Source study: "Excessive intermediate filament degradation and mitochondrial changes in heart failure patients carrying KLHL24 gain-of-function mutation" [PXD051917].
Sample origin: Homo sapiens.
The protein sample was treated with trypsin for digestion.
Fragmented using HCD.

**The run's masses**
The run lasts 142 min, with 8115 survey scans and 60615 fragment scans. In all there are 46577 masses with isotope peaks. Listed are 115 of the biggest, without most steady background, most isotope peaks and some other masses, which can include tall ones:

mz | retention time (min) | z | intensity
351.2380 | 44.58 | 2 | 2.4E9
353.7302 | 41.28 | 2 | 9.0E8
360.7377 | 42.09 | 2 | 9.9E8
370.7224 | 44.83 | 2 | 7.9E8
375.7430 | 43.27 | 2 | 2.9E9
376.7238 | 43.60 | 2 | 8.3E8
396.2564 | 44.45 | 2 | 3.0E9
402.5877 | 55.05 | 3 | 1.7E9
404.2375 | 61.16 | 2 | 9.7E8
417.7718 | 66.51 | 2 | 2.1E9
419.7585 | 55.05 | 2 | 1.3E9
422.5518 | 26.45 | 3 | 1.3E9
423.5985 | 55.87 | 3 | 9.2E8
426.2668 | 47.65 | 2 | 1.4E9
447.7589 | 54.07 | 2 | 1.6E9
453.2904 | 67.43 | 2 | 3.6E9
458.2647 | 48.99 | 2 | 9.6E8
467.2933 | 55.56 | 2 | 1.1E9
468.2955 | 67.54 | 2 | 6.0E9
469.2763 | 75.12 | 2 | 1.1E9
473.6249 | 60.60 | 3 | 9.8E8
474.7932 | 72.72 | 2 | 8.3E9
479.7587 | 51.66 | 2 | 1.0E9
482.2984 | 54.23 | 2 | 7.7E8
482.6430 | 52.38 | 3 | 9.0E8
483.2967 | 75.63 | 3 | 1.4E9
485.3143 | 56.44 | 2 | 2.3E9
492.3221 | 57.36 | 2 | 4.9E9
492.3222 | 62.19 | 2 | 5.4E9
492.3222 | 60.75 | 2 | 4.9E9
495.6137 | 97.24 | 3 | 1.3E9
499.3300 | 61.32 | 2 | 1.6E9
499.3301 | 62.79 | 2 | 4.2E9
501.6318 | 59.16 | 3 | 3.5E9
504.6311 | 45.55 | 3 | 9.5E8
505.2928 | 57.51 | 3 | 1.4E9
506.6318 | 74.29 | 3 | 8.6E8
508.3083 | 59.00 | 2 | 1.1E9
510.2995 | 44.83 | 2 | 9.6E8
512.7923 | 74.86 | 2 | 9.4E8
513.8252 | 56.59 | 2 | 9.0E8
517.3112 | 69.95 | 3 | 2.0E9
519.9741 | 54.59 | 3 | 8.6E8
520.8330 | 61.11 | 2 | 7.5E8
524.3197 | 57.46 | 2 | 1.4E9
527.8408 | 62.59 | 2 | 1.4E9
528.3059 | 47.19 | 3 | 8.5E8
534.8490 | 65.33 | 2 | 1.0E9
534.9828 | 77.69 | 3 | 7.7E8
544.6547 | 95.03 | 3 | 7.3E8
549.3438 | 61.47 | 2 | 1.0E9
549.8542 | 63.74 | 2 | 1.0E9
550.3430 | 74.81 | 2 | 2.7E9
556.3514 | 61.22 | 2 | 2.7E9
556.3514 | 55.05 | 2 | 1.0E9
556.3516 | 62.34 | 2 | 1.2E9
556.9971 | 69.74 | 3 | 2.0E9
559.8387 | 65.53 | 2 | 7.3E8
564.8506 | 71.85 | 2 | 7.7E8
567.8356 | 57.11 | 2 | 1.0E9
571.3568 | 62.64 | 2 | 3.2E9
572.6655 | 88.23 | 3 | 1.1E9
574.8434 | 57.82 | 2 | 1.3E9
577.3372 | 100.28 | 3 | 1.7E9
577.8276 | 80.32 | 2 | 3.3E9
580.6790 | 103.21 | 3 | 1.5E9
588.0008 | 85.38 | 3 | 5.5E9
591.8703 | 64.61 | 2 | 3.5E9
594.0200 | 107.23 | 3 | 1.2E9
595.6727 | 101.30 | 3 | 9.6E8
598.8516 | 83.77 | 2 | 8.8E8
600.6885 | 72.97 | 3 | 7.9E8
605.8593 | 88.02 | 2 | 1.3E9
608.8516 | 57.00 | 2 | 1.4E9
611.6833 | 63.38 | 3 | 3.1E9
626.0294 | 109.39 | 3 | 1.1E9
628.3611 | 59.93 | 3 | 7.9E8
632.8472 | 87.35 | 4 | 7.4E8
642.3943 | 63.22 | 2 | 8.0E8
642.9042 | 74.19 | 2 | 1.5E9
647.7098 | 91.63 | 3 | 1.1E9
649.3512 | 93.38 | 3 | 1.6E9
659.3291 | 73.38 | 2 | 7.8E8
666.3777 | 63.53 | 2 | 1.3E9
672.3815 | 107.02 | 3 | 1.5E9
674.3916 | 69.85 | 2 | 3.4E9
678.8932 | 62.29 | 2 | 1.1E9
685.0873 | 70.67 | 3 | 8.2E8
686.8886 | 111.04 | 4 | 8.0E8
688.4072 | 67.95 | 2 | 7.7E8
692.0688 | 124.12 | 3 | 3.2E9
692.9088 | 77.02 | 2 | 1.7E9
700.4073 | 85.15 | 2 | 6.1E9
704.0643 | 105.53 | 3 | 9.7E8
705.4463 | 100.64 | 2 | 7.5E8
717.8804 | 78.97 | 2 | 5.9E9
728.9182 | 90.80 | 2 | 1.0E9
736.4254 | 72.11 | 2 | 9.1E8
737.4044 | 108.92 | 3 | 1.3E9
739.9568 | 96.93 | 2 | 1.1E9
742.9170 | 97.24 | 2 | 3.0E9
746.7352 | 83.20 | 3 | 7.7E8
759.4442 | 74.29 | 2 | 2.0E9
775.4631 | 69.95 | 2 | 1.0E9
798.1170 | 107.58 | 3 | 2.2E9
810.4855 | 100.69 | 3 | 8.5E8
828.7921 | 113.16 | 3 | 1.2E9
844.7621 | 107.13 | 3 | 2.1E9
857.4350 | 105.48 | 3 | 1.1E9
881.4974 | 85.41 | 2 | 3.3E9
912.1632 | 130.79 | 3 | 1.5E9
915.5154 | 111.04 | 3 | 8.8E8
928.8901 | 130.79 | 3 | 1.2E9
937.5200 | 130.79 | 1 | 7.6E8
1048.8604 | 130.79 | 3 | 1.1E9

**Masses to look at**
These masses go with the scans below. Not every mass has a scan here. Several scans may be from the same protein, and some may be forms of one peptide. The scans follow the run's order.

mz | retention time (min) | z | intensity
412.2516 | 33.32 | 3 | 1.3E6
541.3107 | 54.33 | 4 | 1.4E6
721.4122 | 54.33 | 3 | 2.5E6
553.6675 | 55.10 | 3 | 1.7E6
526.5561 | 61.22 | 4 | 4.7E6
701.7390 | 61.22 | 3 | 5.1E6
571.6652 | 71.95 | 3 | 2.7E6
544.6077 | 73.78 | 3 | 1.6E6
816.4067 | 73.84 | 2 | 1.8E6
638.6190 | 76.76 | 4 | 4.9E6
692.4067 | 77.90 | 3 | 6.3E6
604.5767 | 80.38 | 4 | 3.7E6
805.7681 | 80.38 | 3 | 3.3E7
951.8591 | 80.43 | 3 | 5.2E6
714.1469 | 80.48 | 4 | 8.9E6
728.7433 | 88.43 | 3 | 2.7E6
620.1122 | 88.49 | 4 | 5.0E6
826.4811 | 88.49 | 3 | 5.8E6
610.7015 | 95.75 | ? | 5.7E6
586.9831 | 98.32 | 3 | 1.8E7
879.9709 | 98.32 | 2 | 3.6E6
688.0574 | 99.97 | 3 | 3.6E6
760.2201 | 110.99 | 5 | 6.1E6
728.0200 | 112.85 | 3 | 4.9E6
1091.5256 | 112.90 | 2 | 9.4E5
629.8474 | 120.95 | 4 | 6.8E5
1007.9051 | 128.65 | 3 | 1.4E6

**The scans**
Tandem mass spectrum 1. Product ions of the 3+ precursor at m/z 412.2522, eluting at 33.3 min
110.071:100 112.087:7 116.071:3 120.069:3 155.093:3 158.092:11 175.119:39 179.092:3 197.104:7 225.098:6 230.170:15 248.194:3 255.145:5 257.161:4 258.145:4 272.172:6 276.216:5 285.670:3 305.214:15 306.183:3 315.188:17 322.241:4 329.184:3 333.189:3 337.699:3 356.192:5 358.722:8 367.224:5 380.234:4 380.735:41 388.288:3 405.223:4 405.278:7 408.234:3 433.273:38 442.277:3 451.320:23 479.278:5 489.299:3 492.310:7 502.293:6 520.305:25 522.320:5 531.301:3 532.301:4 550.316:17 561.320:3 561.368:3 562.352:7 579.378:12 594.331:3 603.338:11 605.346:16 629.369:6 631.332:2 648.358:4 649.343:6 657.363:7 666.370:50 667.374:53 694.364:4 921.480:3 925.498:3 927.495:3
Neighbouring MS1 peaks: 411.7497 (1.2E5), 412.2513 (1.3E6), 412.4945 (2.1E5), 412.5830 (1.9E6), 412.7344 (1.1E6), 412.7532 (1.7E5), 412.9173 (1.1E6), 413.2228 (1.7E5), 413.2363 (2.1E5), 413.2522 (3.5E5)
Marked peaks: nothing assigned
Peptide call: none found

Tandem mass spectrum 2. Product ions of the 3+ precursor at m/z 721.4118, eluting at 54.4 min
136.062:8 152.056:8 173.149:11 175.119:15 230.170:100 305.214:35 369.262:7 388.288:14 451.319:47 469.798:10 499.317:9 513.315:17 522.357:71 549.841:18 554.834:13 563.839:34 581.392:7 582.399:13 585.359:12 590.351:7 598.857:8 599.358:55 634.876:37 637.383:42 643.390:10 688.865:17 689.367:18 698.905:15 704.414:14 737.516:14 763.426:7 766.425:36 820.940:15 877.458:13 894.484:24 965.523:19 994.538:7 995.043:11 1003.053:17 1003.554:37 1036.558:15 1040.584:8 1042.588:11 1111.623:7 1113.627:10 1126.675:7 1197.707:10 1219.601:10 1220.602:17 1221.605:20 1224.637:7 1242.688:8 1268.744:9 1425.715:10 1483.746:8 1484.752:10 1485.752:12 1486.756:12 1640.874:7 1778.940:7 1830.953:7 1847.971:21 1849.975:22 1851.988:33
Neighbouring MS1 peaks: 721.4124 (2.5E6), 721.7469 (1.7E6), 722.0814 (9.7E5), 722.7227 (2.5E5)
Marked peaks: 451.319 = y1 +K[TMTpro], 522.357 = y2 +A, 637.383 = y3 +D, 766.425 = y4 +E, 894.484 = y5 +Q, 965.523 = y6 +A, 1036.558 = y7 +A, 1224.637 = y9 +ST, 1425.715 = y11 +SN, 737.516 = b1 +[TMTpro]-K[TMTpro], 369.262 = b1++, 469.798 = b3++ +SN, 513.315 = b4++ +S, 1126.675 = b5 +T, 563.839 = b5++, 1197.707 = b6 +A, 599.358 = b6++, 1268.744 = b7 +A, 634.876 = b7++, 698.905 = b8++ +Q, 763.426 = b9++ +E, 1640.874 = b10 +D, 820.940 = b10++, 877.458 = y5-NH3, 554.834 = b5-H2O++, 590.351 = b6-H2O++, 305.214 = tag ion
Peptide call: [TMTpro]-K[TMTpro]SNSTAAQEDAK[TMTpro] [0.99]

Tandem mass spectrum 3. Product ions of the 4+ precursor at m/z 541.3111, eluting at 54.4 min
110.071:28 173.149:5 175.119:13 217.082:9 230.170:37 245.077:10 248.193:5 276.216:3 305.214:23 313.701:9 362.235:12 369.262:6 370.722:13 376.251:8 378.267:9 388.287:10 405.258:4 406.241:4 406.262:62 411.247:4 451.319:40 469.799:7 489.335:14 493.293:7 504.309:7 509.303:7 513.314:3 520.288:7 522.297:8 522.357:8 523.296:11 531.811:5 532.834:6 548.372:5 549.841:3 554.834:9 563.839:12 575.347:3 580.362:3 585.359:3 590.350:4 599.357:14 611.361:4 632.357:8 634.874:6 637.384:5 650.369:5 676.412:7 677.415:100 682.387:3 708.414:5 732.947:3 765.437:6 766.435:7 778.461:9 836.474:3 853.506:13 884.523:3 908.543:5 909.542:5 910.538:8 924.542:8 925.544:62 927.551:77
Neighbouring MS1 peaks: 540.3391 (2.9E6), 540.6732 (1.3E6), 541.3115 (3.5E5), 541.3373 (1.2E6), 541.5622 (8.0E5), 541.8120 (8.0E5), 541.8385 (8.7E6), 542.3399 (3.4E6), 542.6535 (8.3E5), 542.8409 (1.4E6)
Same neutral mass as scan 2, in a different charge state and at about the same time. The peaks in common include that scan's b3++, b4++, b5++, b6++, b7++, y1, y2 and y3.
Marked peaks: 451.319 = y1 +K[TMTpro], 522.357 = y2 +A, 637.384 = y3 +D, 369.262 = b1++ +[TMTpro]-K[TMTpro], 469.799 = b3++ +SN, 513.314 = b4++ +S, 563.839 = b5++ +T, 599.357 = b6++ +A, 634.874 = b7++ +A, 504.309 = b4-H2O++, 554.834 = b5-H2O++, 590.350 = b6-H2O++, 305.214 = tag ion
Peptide call: [TMTpro]-K[TMTpro]SNSTAAQEDAK[TMTpro] [0.99]

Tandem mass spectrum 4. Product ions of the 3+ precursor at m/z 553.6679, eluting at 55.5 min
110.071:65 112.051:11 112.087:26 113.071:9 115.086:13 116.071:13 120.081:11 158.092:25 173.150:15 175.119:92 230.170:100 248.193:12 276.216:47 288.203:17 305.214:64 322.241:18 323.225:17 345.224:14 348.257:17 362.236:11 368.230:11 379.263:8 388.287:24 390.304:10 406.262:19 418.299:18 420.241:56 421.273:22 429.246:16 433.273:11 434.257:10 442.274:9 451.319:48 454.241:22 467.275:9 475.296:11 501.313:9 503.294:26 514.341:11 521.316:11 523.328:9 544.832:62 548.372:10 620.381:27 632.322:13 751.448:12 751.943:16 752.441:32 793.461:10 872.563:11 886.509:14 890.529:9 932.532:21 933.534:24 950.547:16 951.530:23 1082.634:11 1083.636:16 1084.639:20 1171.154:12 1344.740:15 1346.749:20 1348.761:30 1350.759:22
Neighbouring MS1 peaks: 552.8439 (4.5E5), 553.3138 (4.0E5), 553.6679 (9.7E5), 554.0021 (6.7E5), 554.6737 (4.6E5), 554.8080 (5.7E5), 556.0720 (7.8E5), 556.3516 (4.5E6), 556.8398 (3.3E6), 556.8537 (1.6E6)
Marked peaks: nothing assigned
Peptide call: no peptide assigned

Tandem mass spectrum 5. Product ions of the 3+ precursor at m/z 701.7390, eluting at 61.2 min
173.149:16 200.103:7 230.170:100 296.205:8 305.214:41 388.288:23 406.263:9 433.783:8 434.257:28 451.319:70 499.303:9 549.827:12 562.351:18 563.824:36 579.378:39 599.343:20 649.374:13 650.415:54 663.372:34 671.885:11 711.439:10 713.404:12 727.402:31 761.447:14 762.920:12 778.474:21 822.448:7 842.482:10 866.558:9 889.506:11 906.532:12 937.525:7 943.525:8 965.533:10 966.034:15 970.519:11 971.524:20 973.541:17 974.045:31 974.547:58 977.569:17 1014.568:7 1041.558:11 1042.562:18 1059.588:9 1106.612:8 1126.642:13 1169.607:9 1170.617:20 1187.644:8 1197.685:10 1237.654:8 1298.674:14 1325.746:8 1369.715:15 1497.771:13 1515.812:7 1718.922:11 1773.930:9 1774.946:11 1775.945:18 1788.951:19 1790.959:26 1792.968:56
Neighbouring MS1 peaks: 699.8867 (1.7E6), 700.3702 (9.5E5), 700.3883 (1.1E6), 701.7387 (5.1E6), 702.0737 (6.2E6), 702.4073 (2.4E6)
Marked peaks: 451.319 = y1 +K[TMTpro], 579.378 = y2 +Q, 650.415 = y3 +A, 778.474 = y4 +Q, 906.532 = y5 +Q, 977.569 = y6 +A, 1106.612 = y7 +E, 1237.654 = y8 +M, 434.257 = b1 +[TMTpro]-E, 866.558 = b2 +K[TMTpro], 433.783 = b2++, 499.303 = b3++ +M, 1126.642 = b4 +E, 563.824 = b4++, 1197.685 = b5 +A, 599.343 = b5++, 1325.746 = b6 +Q, 663.372 = b6++, 727.402 = b7++ +Q, 762.920 = b8++ +A, 562.351 = y2-NH3, 761.447 = y4-NH3, 889.506 = y5-NH3, 406.263 = a1, 200.103 = int AQ, 305.214 = tag ion
Peptide call: [TMTpro]-EK[TMTpro]MEAQQAQK[TMTpro] [0.99]

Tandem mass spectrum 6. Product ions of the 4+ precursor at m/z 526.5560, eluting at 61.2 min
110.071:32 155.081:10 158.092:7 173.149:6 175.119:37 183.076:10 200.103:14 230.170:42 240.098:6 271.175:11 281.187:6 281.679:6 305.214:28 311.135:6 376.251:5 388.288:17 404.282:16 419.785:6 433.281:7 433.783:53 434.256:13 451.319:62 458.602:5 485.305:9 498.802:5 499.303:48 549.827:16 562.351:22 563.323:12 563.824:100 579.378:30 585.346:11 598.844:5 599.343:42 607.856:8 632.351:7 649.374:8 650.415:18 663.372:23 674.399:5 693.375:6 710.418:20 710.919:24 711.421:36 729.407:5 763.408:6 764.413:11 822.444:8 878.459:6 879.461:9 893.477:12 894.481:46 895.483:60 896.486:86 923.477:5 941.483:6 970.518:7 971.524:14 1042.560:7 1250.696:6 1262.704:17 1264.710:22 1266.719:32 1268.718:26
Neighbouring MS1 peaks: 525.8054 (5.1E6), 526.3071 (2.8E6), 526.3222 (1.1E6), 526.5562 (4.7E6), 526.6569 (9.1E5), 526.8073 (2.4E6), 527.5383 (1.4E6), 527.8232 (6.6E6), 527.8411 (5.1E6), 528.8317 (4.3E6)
Same neutral mass as scan 5, in a different charge state and at about the same time. Shared peaks include that scan's b2++, b3++, b4++, b5++, b6++, y1, y2 and y3.
Marked peaks: 451.319 = y1 +K[TMTpro], 579.378 = y2 +Q, 650.415 = y3 +A, 434.256 = b1 +[TMTpro]-E, 433.783 = b2++ +K[TMTpro], 499.303 = b3++ +M, 563.824 = b4++ +E, 599.343 = b5++ +A, 663.372 = b6++ +Q, 562.351 = y2-NH3, 281.679 = y2-NH3++, 305.214 = tag ion
Peptide call: [TMTpro]-EK[TMTpro]MEAQQAQK[TMTpro] [0.99]

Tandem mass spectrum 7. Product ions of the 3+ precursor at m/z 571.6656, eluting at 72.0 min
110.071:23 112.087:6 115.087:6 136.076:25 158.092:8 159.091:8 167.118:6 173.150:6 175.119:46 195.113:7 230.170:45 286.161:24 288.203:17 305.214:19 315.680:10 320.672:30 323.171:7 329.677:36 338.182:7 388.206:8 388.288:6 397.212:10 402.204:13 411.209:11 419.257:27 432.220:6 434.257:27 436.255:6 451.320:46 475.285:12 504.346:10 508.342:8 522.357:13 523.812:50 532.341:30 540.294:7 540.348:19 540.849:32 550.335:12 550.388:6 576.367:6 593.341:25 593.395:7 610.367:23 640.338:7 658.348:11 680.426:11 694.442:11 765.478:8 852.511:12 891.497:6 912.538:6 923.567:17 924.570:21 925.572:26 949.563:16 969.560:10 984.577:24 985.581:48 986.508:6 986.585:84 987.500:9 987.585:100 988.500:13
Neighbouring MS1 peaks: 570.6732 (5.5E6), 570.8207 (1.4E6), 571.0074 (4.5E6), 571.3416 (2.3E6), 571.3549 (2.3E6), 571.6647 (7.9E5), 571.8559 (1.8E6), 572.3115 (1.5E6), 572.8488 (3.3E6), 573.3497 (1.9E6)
Marked peaks: 451.320 = y1 +K[TMTpro], 522.357 = y2 +A, 593.395 = y3 +A, 680.426 = y4 +S, 434.257 = b1 +[TMTpro]-E, 286.161 = b2++ +H, 658.348 = b3 +S, 329.677 = b3++, 411.209 = b4++ +Y, 504.346 = y2-H2O, 576.367 = y3-NH3, 640.338 = b3-H2O, 320.672 = b3-H2O++, 402.204 = b4-H2O++, 110.071 = Imm-H, 136.076 = Imm-Y, 305.214 = tag ion
Peptide call: [TMTpro]-EHSYVLSAAK[TMTpro] [0.99]

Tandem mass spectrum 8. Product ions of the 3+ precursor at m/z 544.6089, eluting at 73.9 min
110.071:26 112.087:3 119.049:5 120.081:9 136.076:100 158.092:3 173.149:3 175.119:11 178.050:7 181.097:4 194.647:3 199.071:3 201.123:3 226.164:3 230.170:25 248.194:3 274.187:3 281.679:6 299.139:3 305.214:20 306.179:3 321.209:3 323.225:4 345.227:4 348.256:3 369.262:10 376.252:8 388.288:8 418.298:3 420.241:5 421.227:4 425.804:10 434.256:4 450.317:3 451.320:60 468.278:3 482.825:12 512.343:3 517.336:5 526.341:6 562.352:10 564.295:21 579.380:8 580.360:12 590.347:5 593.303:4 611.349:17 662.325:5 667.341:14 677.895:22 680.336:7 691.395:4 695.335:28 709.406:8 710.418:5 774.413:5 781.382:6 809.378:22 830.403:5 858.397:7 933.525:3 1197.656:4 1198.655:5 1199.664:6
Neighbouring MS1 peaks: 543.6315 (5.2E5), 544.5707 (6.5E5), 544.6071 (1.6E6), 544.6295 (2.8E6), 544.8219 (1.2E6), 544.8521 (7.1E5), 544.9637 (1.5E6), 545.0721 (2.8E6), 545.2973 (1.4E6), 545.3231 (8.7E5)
Marked peaks: 451.320 = y1 +K[TMTpro], 226.164 = y1++, 611.349 = y2 +C[Carbamidomethyl], 306.179 = y2++, 774.413 = y3 +Y, 420.241 = b1 +[TMTpro]-D, 564.295 = b3 +SG, 695.335 = b4 +M, 858.397 = b5 +Y, 667.341 = a4, 830.403 = a5, 136.076 = Imm-Y, 305.214 = tag ion
Peptide call: [TMTpro]-DSGMYYC[Carbamidomethyl]K[TMTpro] [0.95]

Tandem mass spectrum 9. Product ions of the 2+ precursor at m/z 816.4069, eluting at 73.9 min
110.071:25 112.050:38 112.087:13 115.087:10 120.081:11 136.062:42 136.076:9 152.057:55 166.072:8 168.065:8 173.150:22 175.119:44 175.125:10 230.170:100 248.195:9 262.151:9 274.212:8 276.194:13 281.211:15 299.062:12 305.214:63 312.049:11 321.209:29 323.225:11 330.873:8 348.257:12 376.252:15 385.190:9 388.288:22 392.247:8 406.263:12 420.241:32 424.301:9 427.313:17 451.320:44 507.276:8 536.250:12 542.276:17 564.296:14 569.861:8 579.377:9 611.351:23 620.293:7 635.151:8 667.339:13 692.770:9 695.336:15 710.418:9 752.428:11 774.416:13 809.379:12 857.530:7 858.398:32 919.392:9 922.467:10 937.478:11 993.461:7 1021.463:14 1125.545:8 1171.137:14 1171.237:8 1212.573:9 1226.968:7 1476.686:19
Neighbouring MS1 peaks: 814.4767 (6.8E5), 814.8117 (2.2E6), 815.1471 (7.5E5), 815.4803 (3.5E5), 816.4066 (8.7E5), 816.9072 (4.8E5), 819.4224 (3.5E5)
The same neutral mass as scan 8, in a different charge state and at about the same time. Shared peaks include scan 8's b1, b3, b4, b5, y1, y2 and y3.
Marked peaks: 451.320 = y1 +K[TMTpro], 611.351 = y2 +C[Carbamidomethyl], 774.416 = y3 +Y, 937.478 = y4 +Y, 1125.545 = y6 +GM, 1212.573 = y7 +S, 420.241 = b1 +[TMTpro]-D, 507.276 = b2 +S, 564.296 = b3 +G, 695.336 = b4 +M, 858.398 = b5 +Y, 1021.463 = b6 +Y, 392.247 = a1, 667.339 = a4, 136.076 = Imm-Y, 305.214 = tag ion
Peptide call: [TMTpro]-DSGMYYC[Carbamidomethyl]K[TMTpro] [0.99]

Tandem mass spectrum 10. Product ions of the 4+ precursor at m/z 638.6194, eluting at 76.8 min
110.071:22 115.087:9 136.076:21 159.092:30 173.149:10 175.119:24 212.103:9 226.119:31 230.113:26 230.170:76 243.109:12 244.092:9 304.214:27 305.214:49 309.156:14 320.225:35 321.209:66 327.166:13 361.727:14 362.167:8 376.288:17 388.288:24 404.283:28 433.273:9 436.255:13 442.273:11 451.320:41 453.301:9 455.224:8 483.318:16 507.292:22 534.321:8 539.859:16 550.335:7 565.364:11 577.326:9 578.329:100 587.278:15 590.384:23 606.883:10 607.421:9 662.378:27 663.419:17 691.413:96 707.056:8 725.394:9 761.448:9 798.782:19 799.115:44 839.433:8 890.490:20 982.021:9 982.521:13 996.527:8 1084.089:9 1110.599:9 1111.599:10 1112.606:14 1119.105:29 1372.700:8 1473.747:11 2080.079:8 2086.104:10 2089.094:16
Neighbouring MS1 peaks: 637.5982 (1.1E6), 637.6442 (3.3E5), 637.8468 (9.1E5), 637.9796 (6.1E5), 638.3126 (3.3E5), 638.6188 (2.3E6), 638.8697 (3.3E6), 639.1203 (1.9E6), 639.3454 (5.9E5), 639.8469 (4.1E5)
Marked peaks: 451.320 = y1 +K[TMTpro], 607.421 = y2 +R, 304.214 = y2++, 361.727 = y3++ +D, 1372.700 = y8, 1473.747 = y9 +T, 404.283 = b1 +[TMTpro]-V, 483.318 = b3++ +K[TMTpro]E, 539.859 = b4++ +L, 590.384 = b5++ +T, 376.288 = a1, 136.076 = Imm-Y, 305.214 = tag ion
Peptide call: [TMTpro]-VK[TMTpro]ELTYQTEEDRK[TMTpro] [0.99]

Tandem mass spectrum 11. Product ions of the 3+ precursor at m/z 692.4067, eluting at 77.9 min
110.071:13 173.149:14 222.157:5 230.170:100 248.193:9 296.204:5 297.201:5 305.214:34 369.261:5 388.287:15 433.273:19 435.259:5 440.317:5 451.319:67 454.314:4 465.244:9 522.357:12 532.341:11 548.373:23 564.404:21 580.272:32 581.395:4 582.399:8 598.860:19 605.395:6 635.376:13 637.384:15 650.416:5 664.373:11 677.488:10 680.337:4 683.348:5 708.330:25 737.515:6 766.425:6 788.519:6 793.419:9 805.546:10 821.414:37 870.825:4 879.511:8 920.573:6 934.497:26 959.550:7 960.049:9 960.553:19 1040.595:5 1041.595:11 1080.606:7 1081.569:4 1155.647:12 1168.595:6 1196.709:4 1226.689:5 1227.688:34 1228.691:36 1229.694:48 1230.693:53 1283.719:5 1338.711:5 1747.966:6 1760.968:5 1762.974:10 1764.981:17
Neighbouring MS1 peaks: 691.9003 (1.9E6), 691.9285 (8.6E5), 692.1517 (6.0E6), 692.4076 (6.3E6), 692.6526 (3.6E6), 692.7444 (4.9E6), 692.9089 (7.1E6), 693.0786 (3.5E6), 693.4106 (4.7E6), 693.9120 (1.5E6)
Marked peaks: 451.319 = y1 +K[TMTpro], 637.384 = y3 +GE, 766.425 = y4 +E, 879.511 = y5 +L, 1081.569 = y7 +SD, 1168.595 = y8 +S, 1338.711 = y10 +GL, 737.515 = b1 +[TMTpro]-K[TMTpro], 369.261 = b1++, 454.314 = b3++ +GL, 1196.709 = b6 +SSD, 598.860 = b6++, 532.341 = b5-H2O++, 305.214 = tag ion
Peptide call: [TMTpro]-K[TMTpro]GLSSDLEGEK[TMTpro] [0.90]

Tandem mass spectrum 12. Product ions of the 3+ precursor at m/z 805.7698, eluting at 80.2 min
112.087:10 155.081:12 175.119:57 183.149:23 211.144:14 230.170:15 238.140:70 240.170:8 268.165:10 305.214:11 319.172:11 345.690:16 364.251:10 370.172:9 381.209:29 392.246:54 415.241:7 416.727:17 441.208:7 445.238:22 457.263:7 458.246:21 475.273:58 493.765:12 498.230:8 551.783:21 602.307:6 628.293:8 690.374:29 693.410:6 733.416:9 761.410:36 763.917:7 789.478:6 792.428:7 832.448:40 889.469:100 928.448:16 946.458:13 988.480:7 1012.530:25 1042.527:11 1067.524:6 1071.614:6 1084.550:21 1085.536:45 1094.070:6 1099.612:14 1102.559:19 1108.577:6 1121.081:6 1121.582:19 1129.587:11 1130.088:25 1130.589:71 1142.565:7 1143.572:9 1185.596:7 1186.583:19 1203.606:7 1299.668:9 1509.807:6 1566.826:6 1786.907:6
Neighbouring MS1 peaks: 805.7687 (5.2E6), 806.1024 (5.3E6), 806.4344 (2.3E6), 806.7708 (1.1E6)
Marked peaks: 175.119 = y1 +R, 475.273 = y4 +GSR, 238.140 = y4++, 1102.559 = y10, 551.783 = y10++, 1203.606 = y11 +T, 602.307 = y11++, 763.917 = y14++ +PLL, 792.428 = y15++ +G, 1012.530 = y21++, 392.246 = b1 +[TMTpro]-S, 690.374 = b5, 761.410 = b6 +A, 832.448 = b7 +A, 889.469 = b8 +G, 1099.612 = b10 +PL, 457.263 = y4-H2O, 458.246 = y4-NH3, 988.480 = y9-NH3, 1084.550 = y10-H2O, 1085.536 = y10-NH3, 1185.596 = y11-H2O, 1186.583 = y11-NH3, 1299.668 = y12-NH3, 1509.807 = y14-NH3, 1566.826 = y15-NH3, 364.251 = a1, 733.416 = a6, 1071.614 = a10, 155.081 = int GP, 183.149 = int PL-CO, 211.144 = int PL, 268.165 = int GPL, 370.172 = int PSGGA, 441.208 = int PSGGAA, 628.293 = int PSQSLD, 112.087 = Imm-R-NH3, 305.214 = tag ion
Peptide call: [TMTpro]-SPSGGAAGPLLTPSQSLDGSRR [0.90]

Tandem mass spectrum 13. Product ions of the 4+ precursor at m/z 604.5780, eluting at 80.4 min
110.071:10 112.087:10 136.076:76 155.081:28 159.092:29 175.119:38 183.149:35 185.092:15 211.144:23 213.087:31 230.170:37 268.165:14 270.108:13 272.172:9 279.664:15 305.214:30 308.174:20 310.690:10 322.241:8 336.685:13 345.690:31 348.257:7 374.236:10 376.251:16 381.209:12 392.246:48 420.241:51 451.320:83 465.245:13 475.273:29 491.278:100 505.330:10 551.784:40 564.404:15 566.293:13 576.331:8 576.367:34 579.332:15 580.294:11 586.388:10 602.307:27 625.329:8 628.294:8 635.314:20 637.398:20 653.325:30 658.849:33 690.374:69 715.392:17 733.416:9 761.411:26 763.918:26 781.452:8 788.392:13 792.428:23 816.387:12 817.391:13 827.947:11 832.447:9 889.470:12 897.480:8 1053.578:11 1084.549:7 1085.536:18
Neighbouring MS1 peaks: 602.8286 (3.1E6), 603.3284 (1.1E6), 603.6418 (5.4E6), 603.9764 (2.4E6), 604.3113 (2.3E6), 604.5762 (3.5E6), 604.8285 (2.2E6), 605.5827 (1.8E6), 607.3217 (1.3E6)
Same neutral mass as scan 12, in a different charge state and at about the same time. Shared peaks include scan 12's b7, b8, y1, y4, y10++, y11++, y14++ and y15++.
Marked peaks: 175.119 = y1 +R, 475.273 = y4 +GSR, 551.784 = y10++, 602.307 = y11++ +T, 658.849 = y12++ +L, 715.392 = y13++ +L, 763.918 = y14++ +P, 792.428 = y15++ +G, 827.947 = y16++ +A, 392.246 = b1 +[TMTpro]-S, 576.331 = b3 +PS, 690.374 = b5 +GG, 761.411 = b6 +A, 832.447 = b7 +A, 889.470 = b8 +G, 1084.549 = y10-H2O, 1085.536 = y10-NH3, 733.416 = a6, 268.165 = int GPL, 628.294 = int PSQSLD, 112.087 = Imm-R-NH3, 305.214 = tag ion
Peptide call: [TMTpro]-SPSGGAAGPLLTPSQSLDGSRR [0.99]

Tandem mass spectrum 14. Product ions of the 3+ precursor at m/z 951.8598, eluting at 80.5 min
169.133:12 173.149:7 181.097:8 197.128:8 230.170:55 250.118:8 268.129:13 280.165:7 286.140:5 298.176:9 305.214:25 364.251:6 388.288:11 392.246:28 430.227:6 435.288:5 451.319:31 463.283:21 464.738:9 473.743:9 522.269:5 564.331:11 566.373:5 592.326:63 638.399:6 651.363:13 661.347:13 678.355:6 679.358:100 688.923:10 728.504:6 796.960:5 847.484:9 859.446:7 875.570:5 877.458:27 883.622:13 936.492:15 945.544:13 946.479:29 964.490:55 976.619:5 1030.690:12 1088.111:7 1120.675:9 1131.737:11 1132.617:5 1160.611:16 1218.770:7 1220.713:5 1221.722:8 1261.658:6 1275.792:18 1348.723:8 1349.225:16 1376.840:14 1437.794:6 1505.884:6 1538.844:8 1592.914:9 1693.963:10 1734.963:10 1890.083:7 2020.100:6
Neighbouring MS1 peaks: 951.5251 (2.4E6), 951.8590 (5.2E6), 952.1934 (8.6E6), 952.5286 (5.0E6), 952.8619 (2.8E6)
Marked peaks: 451.319 = y1 +K[TMTpro], 883.622 = y2 +K[TMTpro], 1030.690 = y3 +F, 1131.737 = y4 +T, 566.373 = y4++, 1218.770 = y5 +S, 1275.792 = y6 +G, 638.399 = y6++, 1376.840 = y7 +T, 688.923 = y7++, 1505.884 = y8 +E, 1592.914 = y9 +S, 796.960 = y9++, 1693.963 = y10 +T, 847.484 = y10++, 1890.083 = y12 +PV, 945.544 = y12++, 1088.111 = y15++ +PTS, 392.246 = b1 +[TMTpro]-S, 463.283 = b2 +A, 592.326 = b3 +E, 679.358 = b4 +S, 877.458 = b6 +PT, 964.490 = b7 +S, 1160.611 = b9 +PV, 1261.658 = b10 +T, 661.347 = b4-H2O, 859.446 = b6-H2O, 946.479 = b7-H2O, 364.251 = a1, 435.288 = a2, 564.331 = a3, 651.363 = a4, 936.492 = a7, 1132.617 = a9, 169.133 = int PV-CO, 197.128 = int PV, 268.129 = int SPT-H2O, 280.165 = int PVT-H2O, 286.140 = int SPT, 298.176 = int PVT, 305.214 = tag ion
Peptide call: [TMTpro]-SAESPTSPVTSETGSTFK[TMTpro]K[TMTpro] [0.99]

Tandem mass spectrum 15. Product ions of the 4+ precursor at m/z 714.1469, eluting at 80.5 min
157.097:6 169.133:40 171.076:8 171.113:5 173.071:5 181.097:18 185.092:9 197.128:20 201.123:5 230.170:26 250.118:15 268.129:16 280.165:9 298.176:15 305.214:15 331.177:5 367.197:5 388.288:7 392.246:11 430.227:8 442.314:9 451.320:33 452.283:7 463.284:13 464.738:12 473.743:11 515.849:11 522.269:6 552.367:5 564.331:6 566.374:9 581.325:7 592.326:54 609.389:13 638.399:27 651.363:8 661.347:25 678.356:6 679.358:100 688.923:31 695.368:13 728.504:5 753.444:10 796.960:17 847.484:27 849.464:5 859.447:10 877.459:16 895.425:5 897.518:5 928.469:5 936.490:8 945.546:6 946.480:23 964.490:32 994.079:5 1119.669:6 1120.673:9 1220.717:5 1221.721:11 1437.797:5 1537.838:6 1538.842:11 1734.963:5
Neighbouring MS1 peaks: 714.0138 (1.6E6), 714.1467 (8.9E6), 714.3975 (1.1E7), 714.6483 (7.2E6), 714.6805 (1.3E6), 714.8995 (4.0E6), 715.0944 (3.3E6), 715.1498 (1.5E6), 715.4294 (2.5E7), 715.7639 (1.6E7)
The same neutral mass as scan 14, in a different charge state and at about the same time. The peaks in common include scan 14's b7, y1, y4++, y6++, y7++, y9++, y10++ and y12++.
Marked peaks: 451.320 = y1 +K[TMTpro], 442.314 = y2++ +K[TMTpro], 515.849 = y3++ +F, 566.374 = y4++ +T, 638.399 = y6++ +GS, 688.923 = y7++ +T, 753.444 = y8++ +E, 796.960 = y9++ +S, 847.484 = y10++ +T, 945.546 = y12++ +PV, 392.246 = b1 +[TMTpro]-S, 463.284 = b2 +A, 592.326 = b3 +E, 679.358 = b4 +S, 877.459 = b6 +PT, 964.490 = b7 +S, 661.347 = b4-H2O, 859.447 = b6-H2O, 946.480 = b7-H2O, 564.331 = a3, 651.363 = a4, 849.464 = a6, 936.490 = a7, 157.097 = int SP-CO, 169.133 = int PV-CO, 185.092 = int SP, 197.128 = int PV, 201.123 = int VT, 280.165 = int PVT-H2O, 298.176 = int PVT, 305.214 = tag ion
Peptide call: [TMTpro]-SAESPTSPVTSETGSTFK[TMTpro]K[TMTpro] [0.99]

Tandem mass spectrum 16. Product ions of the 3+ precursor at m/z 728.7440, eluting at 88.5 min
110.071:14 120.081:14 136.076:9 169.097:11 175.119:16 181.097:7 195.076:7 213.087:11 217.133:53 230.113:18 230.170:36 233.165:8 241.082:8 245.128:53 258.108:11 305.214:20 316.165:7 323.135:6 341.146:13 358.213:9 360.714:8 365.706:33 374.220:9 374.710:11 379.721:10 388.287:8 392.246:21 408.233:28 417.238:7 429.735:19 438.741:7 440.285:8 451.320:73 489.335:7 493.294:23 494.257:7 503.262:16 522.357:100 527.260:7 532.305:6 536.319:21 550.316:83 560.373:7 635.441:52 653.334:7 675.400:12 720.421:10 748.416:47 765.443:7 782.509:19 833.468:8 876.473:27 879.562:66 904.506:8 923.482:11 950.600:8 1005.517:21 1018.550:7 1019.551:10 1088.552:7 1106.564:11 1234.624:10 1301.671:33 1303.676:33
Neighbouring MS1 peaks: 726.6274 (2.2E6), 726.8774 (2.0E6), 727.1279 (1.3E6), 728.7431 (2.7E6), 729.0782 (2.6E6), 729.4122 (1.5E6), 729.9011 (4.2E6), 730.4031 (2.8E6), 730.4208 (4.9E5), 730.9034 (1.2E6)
Marked peaks: 451.320 = y1 +K[TMTpro], 522.357 = y2 +A, 635.441 = y3 +I, 782.509 = y4 +F, 879.562 = y5 +P, 440.285 = y5++, 950.600 = y6 +A, 392.246 = b1 +[TMTpro]-S, 493.294 = b2 +T, 550.316 = b3 +G, 748.416 = b5 +PT, 876.473 = b6 +Q, 1005.517 = b7 +E, 1106.564 = b8 +T, 1234.624 = b9 +Q, 532.305 = b3-H2O, 1088.552 = b8-H2O, 720.421 = a5, 169.097 = int AP, 217.133 = int PF-CO, 230.113 = int TQ, 245.128 = int PF, 258.108 = int QE, 316.165 = int APF, 358.213 = int PFI, 120.081 = Imm-F, 305.214 = tag ion
Peptide call: [TMTpro]-STGPTQETQAPFIAK[TMTpro] [0.99]

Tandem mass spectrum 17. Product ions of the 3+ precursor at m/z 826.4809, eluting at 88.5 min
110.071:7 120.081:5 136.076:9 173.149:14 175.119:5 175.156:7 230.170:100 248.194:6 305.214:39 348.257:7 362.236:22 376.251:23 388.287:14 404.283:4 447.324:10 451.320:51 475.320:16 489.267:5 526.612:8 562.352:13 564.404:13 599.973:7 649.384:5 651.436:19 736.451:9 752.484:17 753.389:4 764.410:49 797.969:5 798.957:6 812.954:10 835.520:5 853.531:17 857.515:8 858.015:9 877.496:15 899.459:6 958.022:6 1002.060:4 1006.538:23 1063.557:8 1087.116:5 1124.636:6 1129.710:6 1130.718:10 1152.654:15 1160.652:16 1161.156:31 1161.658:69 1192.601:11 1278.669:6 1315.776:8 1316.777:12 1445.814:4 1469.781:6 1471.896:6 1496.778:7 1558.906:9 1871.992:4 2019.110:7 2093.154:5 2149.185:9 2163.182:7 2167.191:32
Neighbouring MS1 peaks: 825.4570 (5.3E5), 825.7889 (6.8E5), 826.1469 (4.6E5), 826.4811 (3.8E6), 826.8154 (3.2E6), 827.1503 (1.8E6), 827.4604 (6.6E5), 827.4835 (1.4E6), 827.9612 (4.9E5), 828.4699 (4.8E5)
Marked peaks: 451.320 = y1 +K[TMTpro], 564.404 = y2 +L, 651.436 = y3 +S, 752.484 = y4 +T, 853.531 = y5 +T, 1471.896 = y8 +GEK[TMTpro], 736.451 = y8++, 857.515 = y10++ +LE, 1002.060 = y13++ +SSD, 362.236 = b1 +[TMTpro]-G, 475.320 = b2 +L, 562.352 = b3 +S, 649.384 = b4 +S, 764.410 = b5 +D, 877.496 = b6 +L, 1006.538 = b7 +E, 1063.557 = b8 +G, 1192.601 = b9 +E, 812.954 = b10++ +K[TMTpro], 835.520 = y5-H2O, 447.324 = a2, 305.214 = tag ion, 858.015 = y10++ isotope
Peptide call: [TMTpro]-GLSSDLEGEK[TMTpro]TTSLK[TMTpro] [0.99]

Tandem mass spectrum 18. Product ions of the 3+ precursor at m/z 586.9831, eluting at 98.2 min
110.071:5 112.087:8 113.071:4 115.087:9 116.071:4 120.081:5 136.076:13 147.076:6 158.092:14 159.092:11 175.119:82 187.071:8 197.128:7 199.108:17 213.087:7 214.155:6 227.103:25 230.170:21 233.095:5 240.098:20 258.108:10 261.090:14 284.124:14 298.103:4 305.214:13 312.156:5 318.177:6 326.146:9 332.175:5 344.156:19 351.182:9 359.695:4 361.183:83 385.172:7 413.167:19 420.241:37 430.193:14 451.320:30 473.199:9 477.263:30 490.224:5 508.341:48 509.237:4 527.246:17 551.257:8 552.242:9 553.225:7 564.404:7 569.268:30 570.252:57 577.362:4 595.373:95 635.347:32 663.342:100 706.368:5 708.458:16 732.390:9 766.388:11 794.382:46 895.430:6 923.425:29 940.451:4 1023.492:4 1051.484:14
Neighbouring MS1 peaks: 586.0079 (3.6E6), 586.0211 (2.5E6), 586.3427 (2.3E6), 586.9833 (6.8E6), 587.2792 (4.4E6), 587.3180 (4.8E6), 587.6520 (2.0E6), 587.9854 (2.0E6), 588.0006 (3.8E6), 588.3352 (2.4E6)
Marked peaks: 451.320 = y1 +K[TMTpro], 508.341 = y2 +G, 595.373 = y3 +S, 708.458 = y4 +I, 420.241 = b1 +[TMTpro]-N[Deamidated], 477.263 = b2 +G, 663.342 = b3 +W, 794.382 = b4 +M, 923.425 = b5 +E, 1051.484 = b6 +Q, 577.362 = y3-H2O, 635.347 = a3, 766.388 = a4, 895.430 = a5, 1023.492 = a6, 233.095 = int ME-CO, 240.098 = int EQ-H2O, 258.108 = int EQ, 261.090 = int ME, 159.092 = Imm-W, 305.214 = tag ion
Peptide call: [TMTpro]-N[Deamidated]GWMEQISGK[TMTpro] [0.99]

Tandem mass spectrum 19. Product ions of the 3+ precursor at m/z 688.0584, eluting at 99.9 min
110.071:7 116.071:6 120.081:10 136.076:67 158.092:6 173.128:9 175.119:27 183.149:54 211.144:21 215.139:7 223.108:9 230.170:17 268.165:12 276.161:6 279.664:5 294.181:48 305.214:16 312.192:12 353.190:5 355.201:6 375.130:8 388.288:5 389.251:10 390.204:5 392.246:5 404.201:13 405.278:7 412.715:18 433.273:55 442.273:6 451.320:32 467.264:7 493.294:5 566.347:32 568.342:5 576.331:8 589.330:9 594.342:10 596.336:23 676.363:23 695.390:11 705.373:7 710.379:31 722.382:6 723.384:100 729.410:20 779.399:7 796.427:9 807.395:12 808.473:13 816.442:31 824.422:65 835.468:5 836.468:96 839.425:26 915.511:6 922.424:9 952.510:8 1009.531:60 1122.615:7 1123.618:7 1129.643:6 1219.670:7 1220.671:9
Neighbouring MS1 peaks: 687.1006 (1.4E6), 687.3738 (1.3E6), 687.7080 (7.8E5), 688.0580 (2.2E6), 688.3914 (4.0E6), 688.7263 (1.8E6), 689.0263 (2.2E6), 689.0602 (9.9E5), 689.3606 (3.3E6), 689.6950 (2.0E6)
Marked peaks: 451.320 = y1 +K[TMTpro], 566.347 = y2 +D, 729.410 = y3 +Y, 816.442 = y4 +S, 915.511 = y5 +V, 1129.643 = y7 +LT, 392.246 = b1 +[TMTpro]-S, 493.294 = b2 +T, 594.342 = b3 +T, 723.384 = b4 +E, 836.468 = b5 +L, 576.331 = b3-H2O, 705.373 = b4-H2O, 695.390 = a4, 808.473 = a5, 294.181 = int PLT-H2O, 312.192 = int PLT, 136.076 = Imm-Y, 305.214 = tag ion
Peptide call: [TMTpro]-STTELPLTVSYDK[TMTpro] [0.99]

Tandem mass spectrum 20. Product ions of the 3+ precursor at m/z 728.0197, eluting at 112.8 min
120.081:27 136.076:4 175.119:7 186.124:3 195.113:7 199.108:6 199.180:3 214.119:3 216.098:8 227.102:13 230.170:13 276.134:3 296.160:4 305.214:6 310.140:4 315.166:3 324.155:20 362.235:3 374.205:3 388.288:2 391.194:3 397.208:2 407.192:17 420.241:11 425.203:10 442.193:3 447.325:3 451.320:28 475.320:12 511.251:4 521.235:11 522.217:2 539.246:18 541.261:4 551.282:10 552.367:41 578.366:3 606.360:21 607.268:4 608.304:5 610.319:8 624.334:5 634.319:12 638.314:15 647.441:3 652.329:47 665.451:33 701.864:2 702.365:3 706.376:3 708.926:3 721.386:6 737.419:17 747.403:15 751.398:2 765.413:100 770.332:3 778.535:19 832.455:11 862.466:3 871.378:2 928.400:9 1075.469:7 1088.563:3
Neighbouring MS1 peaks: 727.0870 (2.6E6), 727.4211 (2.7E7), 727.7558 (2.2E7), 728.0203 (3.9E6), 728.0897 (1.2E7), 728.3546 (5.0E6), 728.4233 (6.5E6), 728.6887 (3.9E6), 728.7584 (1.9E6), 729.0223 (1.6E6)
Marked peaks: 175.119 = y1 +R, 391.194 = y3 +SE, 607.268 = y5 +SE, 770.332 = y6 +Y, 871.378 = y7 +T, 928.400 = y8 +G, 1075.469 = y9 +F, 362.235 = b1 +[TMTpro]-G, 475.320 = b2 +L, 606.360 = b3 +M, 832.455 = b5 +PE, 447.325 = a2, 578.366 = a3, 120.081 = Imm-F, 136.076 = Imm-Y, 305.214 = tag ion
Peptide call: [TMTpro]-GLMPEFQFGTYSESER [0.99]

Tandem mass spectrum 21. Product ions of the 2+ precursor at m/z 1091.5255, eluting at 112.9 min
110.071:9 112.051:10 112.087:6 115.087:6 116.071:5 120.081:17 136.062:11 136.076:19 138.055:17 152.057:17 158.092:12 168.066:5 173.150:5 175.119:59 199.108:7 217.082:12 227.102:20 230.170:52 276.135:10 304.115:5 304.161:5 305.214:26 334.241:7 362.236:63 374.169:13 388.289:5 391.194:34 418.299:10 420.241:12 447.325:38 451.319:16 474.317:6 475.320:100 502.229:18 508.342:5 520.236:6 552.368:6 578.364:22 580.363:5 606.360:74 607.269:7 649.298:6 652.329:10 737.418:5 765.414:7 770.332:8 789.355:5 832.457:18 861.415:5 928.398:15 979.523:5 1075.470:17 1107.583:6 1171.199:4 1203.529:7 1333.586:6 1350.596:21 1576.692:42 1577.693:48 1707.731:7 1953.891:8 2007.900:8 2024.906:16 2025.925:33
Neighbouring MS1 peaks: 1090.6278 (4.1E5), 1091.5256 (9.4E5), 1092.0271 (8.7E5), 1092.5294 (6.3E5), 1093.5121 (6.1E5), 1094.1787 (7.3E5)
The same neutral mass as scan 20, at another charge and at about the same time. Shared peaks include scan 20's b3, b5, y1, y3, y5, y6, y8 and y9.
Marked peaks: 175.119 = y1 +R, 304.161 = y2 +E, 391.194 = y3 +S, 520.236 = y4 +E, 607.269 = y5 +S, 770.332 = y6 +Y, 928.398 = y8 +GT, 1075.470 = y9 +F, 1203.529 = y10 +Q, 1350.596 = y11 +F, 1576.692 = y13 +PE, 1707.731 = y14 +M, 362.236 = b1 +[TMTpro]-G, 475.320 = b2 +L, 606.360 = b3 +M, 832.457 = b5 +PE, 979.523 = b6 +F, 1107.583 = b7 +Q, 158.092 = y1-NH3, 374.169 = y3-NH3, 502.229 = y4-H2O, 334.241 = a1, 447.325 = a2, 578.364 = a3, 199.108 = int PE-CO, 217.082 = int SE, 227.102 = int PE, 276.135 = int FQ, 304.115 = int SES, 649.298 = int PEFQF, 112.087 = Imm-R-NH3, 120.081 = Imm-F, 136.076 = Imm-Y, 305.214 = tag ion, 1577.693 = y13 isotope
Peptide call: [TMTpro]-GLMPEFQFGTYSESER [0.99]

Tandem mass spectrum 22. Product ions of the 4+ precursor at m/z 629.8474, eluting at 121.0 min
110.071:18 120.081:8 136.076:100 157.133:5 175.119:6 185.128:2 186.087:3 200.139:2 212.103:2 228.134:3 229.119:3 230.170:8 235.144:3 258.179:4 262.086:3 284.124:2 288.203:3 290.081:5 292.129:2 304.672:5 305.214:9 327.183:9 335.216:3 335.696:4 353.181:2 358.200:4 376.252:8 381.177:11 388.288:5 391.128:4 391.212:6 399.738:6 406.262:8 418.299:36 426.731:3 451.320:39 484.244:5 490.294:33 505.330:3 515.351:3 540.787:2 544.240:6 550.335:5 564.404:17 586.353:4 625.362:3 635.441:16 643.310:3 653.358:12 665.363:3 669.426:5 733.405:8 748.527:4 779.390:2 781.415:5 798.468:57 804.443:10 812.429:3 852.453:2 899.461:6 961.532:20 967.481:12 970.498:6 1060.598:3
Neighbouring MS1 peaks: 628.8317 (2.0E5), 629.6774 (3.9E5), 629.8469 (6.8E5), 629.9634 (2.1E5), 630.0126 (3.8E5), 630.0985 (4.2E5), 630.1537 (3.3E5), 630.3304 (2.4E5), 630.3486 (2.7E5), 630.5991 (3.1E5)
Marked peaks: 451.320 = y1 +K[TMTpro], 564.404 = y2 +I, 635.441 = y3 +A, 748.527 = y4 +I, 376.252 = b1 +[TMTpro]-A, 490.294 = b2 +N, 653.358 = b3 +Y, 781.415 = b4 +Q, 852.453 = b5 +A, 967.481 = b6 +D, 625.362 = a3, 157.133 = int LA-CO, 185.128 = int LA, 186.087 = int AN, 200.139 = int NI-CO, 228.134 = int NI, 229.119 = int DL, 262.086 = int TC[Carbamidomethyl], 290.081 = int C[Carbamidomethyl]E, 292.129 = int YQ, 391.128 = int TC[Carbamidomethyl]E, 136.076 = Imm-Y, 305.214 = tag ion
Peptide call: [TMTpro]-ANYQADLANITC[Carbamidomethyl]EIAIK[TMTpro] [0.99]

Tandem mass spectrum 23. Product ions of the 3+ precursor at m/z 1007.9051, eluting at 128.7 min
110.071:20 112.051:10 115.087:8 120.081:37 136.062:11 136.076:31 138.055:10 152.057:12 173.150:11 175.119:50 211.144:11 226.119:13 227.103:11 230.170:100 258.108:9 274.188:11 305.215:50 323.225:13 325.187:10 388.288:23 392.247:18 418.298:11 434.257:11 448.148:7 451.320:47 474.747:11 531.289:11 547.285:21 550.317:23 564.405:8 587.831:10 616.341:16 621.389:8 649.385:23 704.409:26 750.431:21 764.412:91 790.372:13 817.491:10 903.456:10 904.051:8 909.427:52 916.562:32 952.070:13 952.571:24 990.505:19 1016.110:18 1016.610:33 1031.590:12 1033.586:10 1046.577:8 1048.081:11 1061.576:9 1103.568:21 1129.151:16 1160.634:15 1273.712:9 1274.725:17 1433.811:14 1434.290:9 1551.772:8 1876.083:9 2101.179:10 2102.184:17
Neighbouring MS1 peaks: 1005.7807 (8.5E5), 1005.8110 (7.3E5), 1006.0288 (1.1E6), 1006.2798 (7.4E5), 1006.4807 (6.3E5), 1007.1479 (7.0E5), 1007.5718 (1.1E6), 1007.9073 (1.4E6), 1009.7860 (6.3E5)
Marked peaks: 175.119 = y1 +R, 704.409 = y6, 817.491 = y7 +L, 916.562 = y8 +V, 1031.590 = y9 +D, 1160.634 = y10 +E, 1273.712 = y11 +L, 392.247 = b1 +[TMTpro]-S, 550.317 = b3 +SA, 649.385 = b4 +V, 764.412 = b5 +D, 990.505 = b7 +PE, 621.389 = a4, 325.187 = int PQV, 120.081 = Imm-F, 305.215 = tag ion, 1274.725 = y11 isotope
Peptide call: [TMTpro]-SSAVDPEPQVK[TMTpro]LEDVLPLAFTR isolated at M+2 [0.95]; else [TMTpro]-SSAVDPEPQ[Deamidated]VK[TMTpro]LEDVLPLAFTR isolated at M+1 [0.05]
The 1 Da shift has two readings: isotope or deamidation.

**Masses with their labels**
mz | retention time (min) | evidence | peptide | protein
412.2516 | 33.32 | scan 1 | no label | -
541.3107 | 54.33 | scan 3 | [TMTpro]-K[TMTpro]SNSTAAQEDAK[TMTpro] | ZNF185
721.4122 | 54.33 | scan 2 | [TMTpro]-K[TMTpro]SNSTAAQEDAK[TMTpro] | ZNF185
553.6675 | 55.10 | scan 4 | no label | -
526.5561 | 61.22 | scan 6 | [TMTpro]-EK[TMTpro]MEAQQAQK[TMTpro] | AKAP12
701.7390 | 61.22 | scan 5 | [TMTpro]-EK[TMTpro]MEAQQAQK[TMTpro] | AKAP12
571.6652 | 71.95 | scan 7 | [TMTpro]-EHSYVLSAAK[TMTpro] | ZNF185
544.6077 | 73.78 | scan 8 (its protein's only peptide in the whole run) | [TMTpro]-DSGMYYC[Carbamidomethyl]K[TMTpro] | SEMA3D (rests on one peptide)
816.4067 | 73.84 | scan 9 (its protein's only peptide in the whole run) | [TMTpro]-DSGMYYC[Carbamidomethyl]K[TMTpro] | SEMA3D (rests on one peptide)
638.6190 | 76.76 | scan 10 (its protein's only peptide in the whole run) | [TMTpro]-VK[TMTpro]ELTYQTEEDRK[TMTpro] | MYH1 (or a close relative) (rests on one peptide)
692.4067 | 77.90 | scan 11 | [TMTpro]-K[TMTpro]GLSSDLEGEK[TMTpro] | AKAP12
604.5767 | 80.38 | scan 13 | [TMTpro]-SPSGGAAGPLLTPSQSLDGSRR | KCTD12
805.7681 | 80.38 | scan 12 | [TMTpro]-SPSGGAAGPLLTPSQSLDGSRR | KCTD12
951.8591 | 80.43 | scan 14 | [TMTpro]-SAESPTSPVTSETGSTFK[TMTpro]K[TMTpro] | AKAP12
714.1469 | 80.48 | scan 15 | [TMTpro]-SAESPTSPVTSETGSTFK[TMTpro]K[TMTpro] | AKAP12
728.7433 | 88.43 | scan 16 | [TMTpro]-STGPTQETQAPFIAK[TMTpro] | ZNF185
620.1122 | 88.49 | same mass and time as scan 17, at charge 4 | [TMTpro]-GLSSDLEGEK[TMTpro]TTSLK[TMTpro] | AKAP12
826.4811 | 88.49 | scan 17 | [TMTpro]-GLSSDLEGEK[TMTpro]TTSLK[TMTpro] | AKAP12
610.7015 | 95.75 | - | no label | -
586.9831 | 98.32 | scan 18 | [TMTpro]-N[Deamidated]GWMEQISGK[TMTpro] | HP1BP3
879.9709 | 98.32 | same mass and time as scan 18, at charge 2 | [TMTpro]-N[Deamidated]GWMEQISGK[TMTpro] | HP1BP3
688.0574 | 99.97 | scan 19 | [TMTpro]-STTELPLTVSYDK[TMTpro] | CLPTM1L
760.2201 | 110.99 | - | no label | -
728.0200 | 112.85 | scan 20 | [TMTpro]-GLMPEFQFGTYSESER | CLPTM1L
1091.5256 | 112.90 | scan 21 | [TMTpro]-GLMPEFQFGTYSESER | CLPTM1L
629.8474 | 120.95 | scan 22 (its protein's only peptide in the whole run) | [TMTpro]-ANYQADLANITC[Carbamidomethyl]EIAIK[TMTpro] | KIF21A (rests on one peptide)
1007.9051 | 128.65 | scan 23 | [TMTpro]-SSAVDPEPQVK[TMTpro]LEDVLPLAFTR isolated at M+2 | HP1BP3

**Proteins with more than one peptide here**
- Scans 2, 3, 7 and 16: 3 peptides of Zinc finger protein 185 (ZNF185, O15231). These scans cover residues 192-201, 203-217 and 387-398 of its 689 residues.
- Scans 5, 6, 11, 14, 15 and 17: 4 peptides of A-kinase anchor protein 12 (AKAP12, Q02952). These scans cover residues 280-298, 858-867 and 1494-1509 of its 1782 residues.
- Scans 18 and 23: 2 peptides of Heterochromatin protein 1-binding protein 3 (HP1BP3, Q5SSJ5). These scans cover residues 248-269 and 394-403 of its 553 residues.
- Scans 19, 20 and 21: 2 peptides of Lipid scramblase CLPTM1L (CLPTM1L, Q96KA5). These scans cover residues 231-243 and 376-391 of its 538 residues.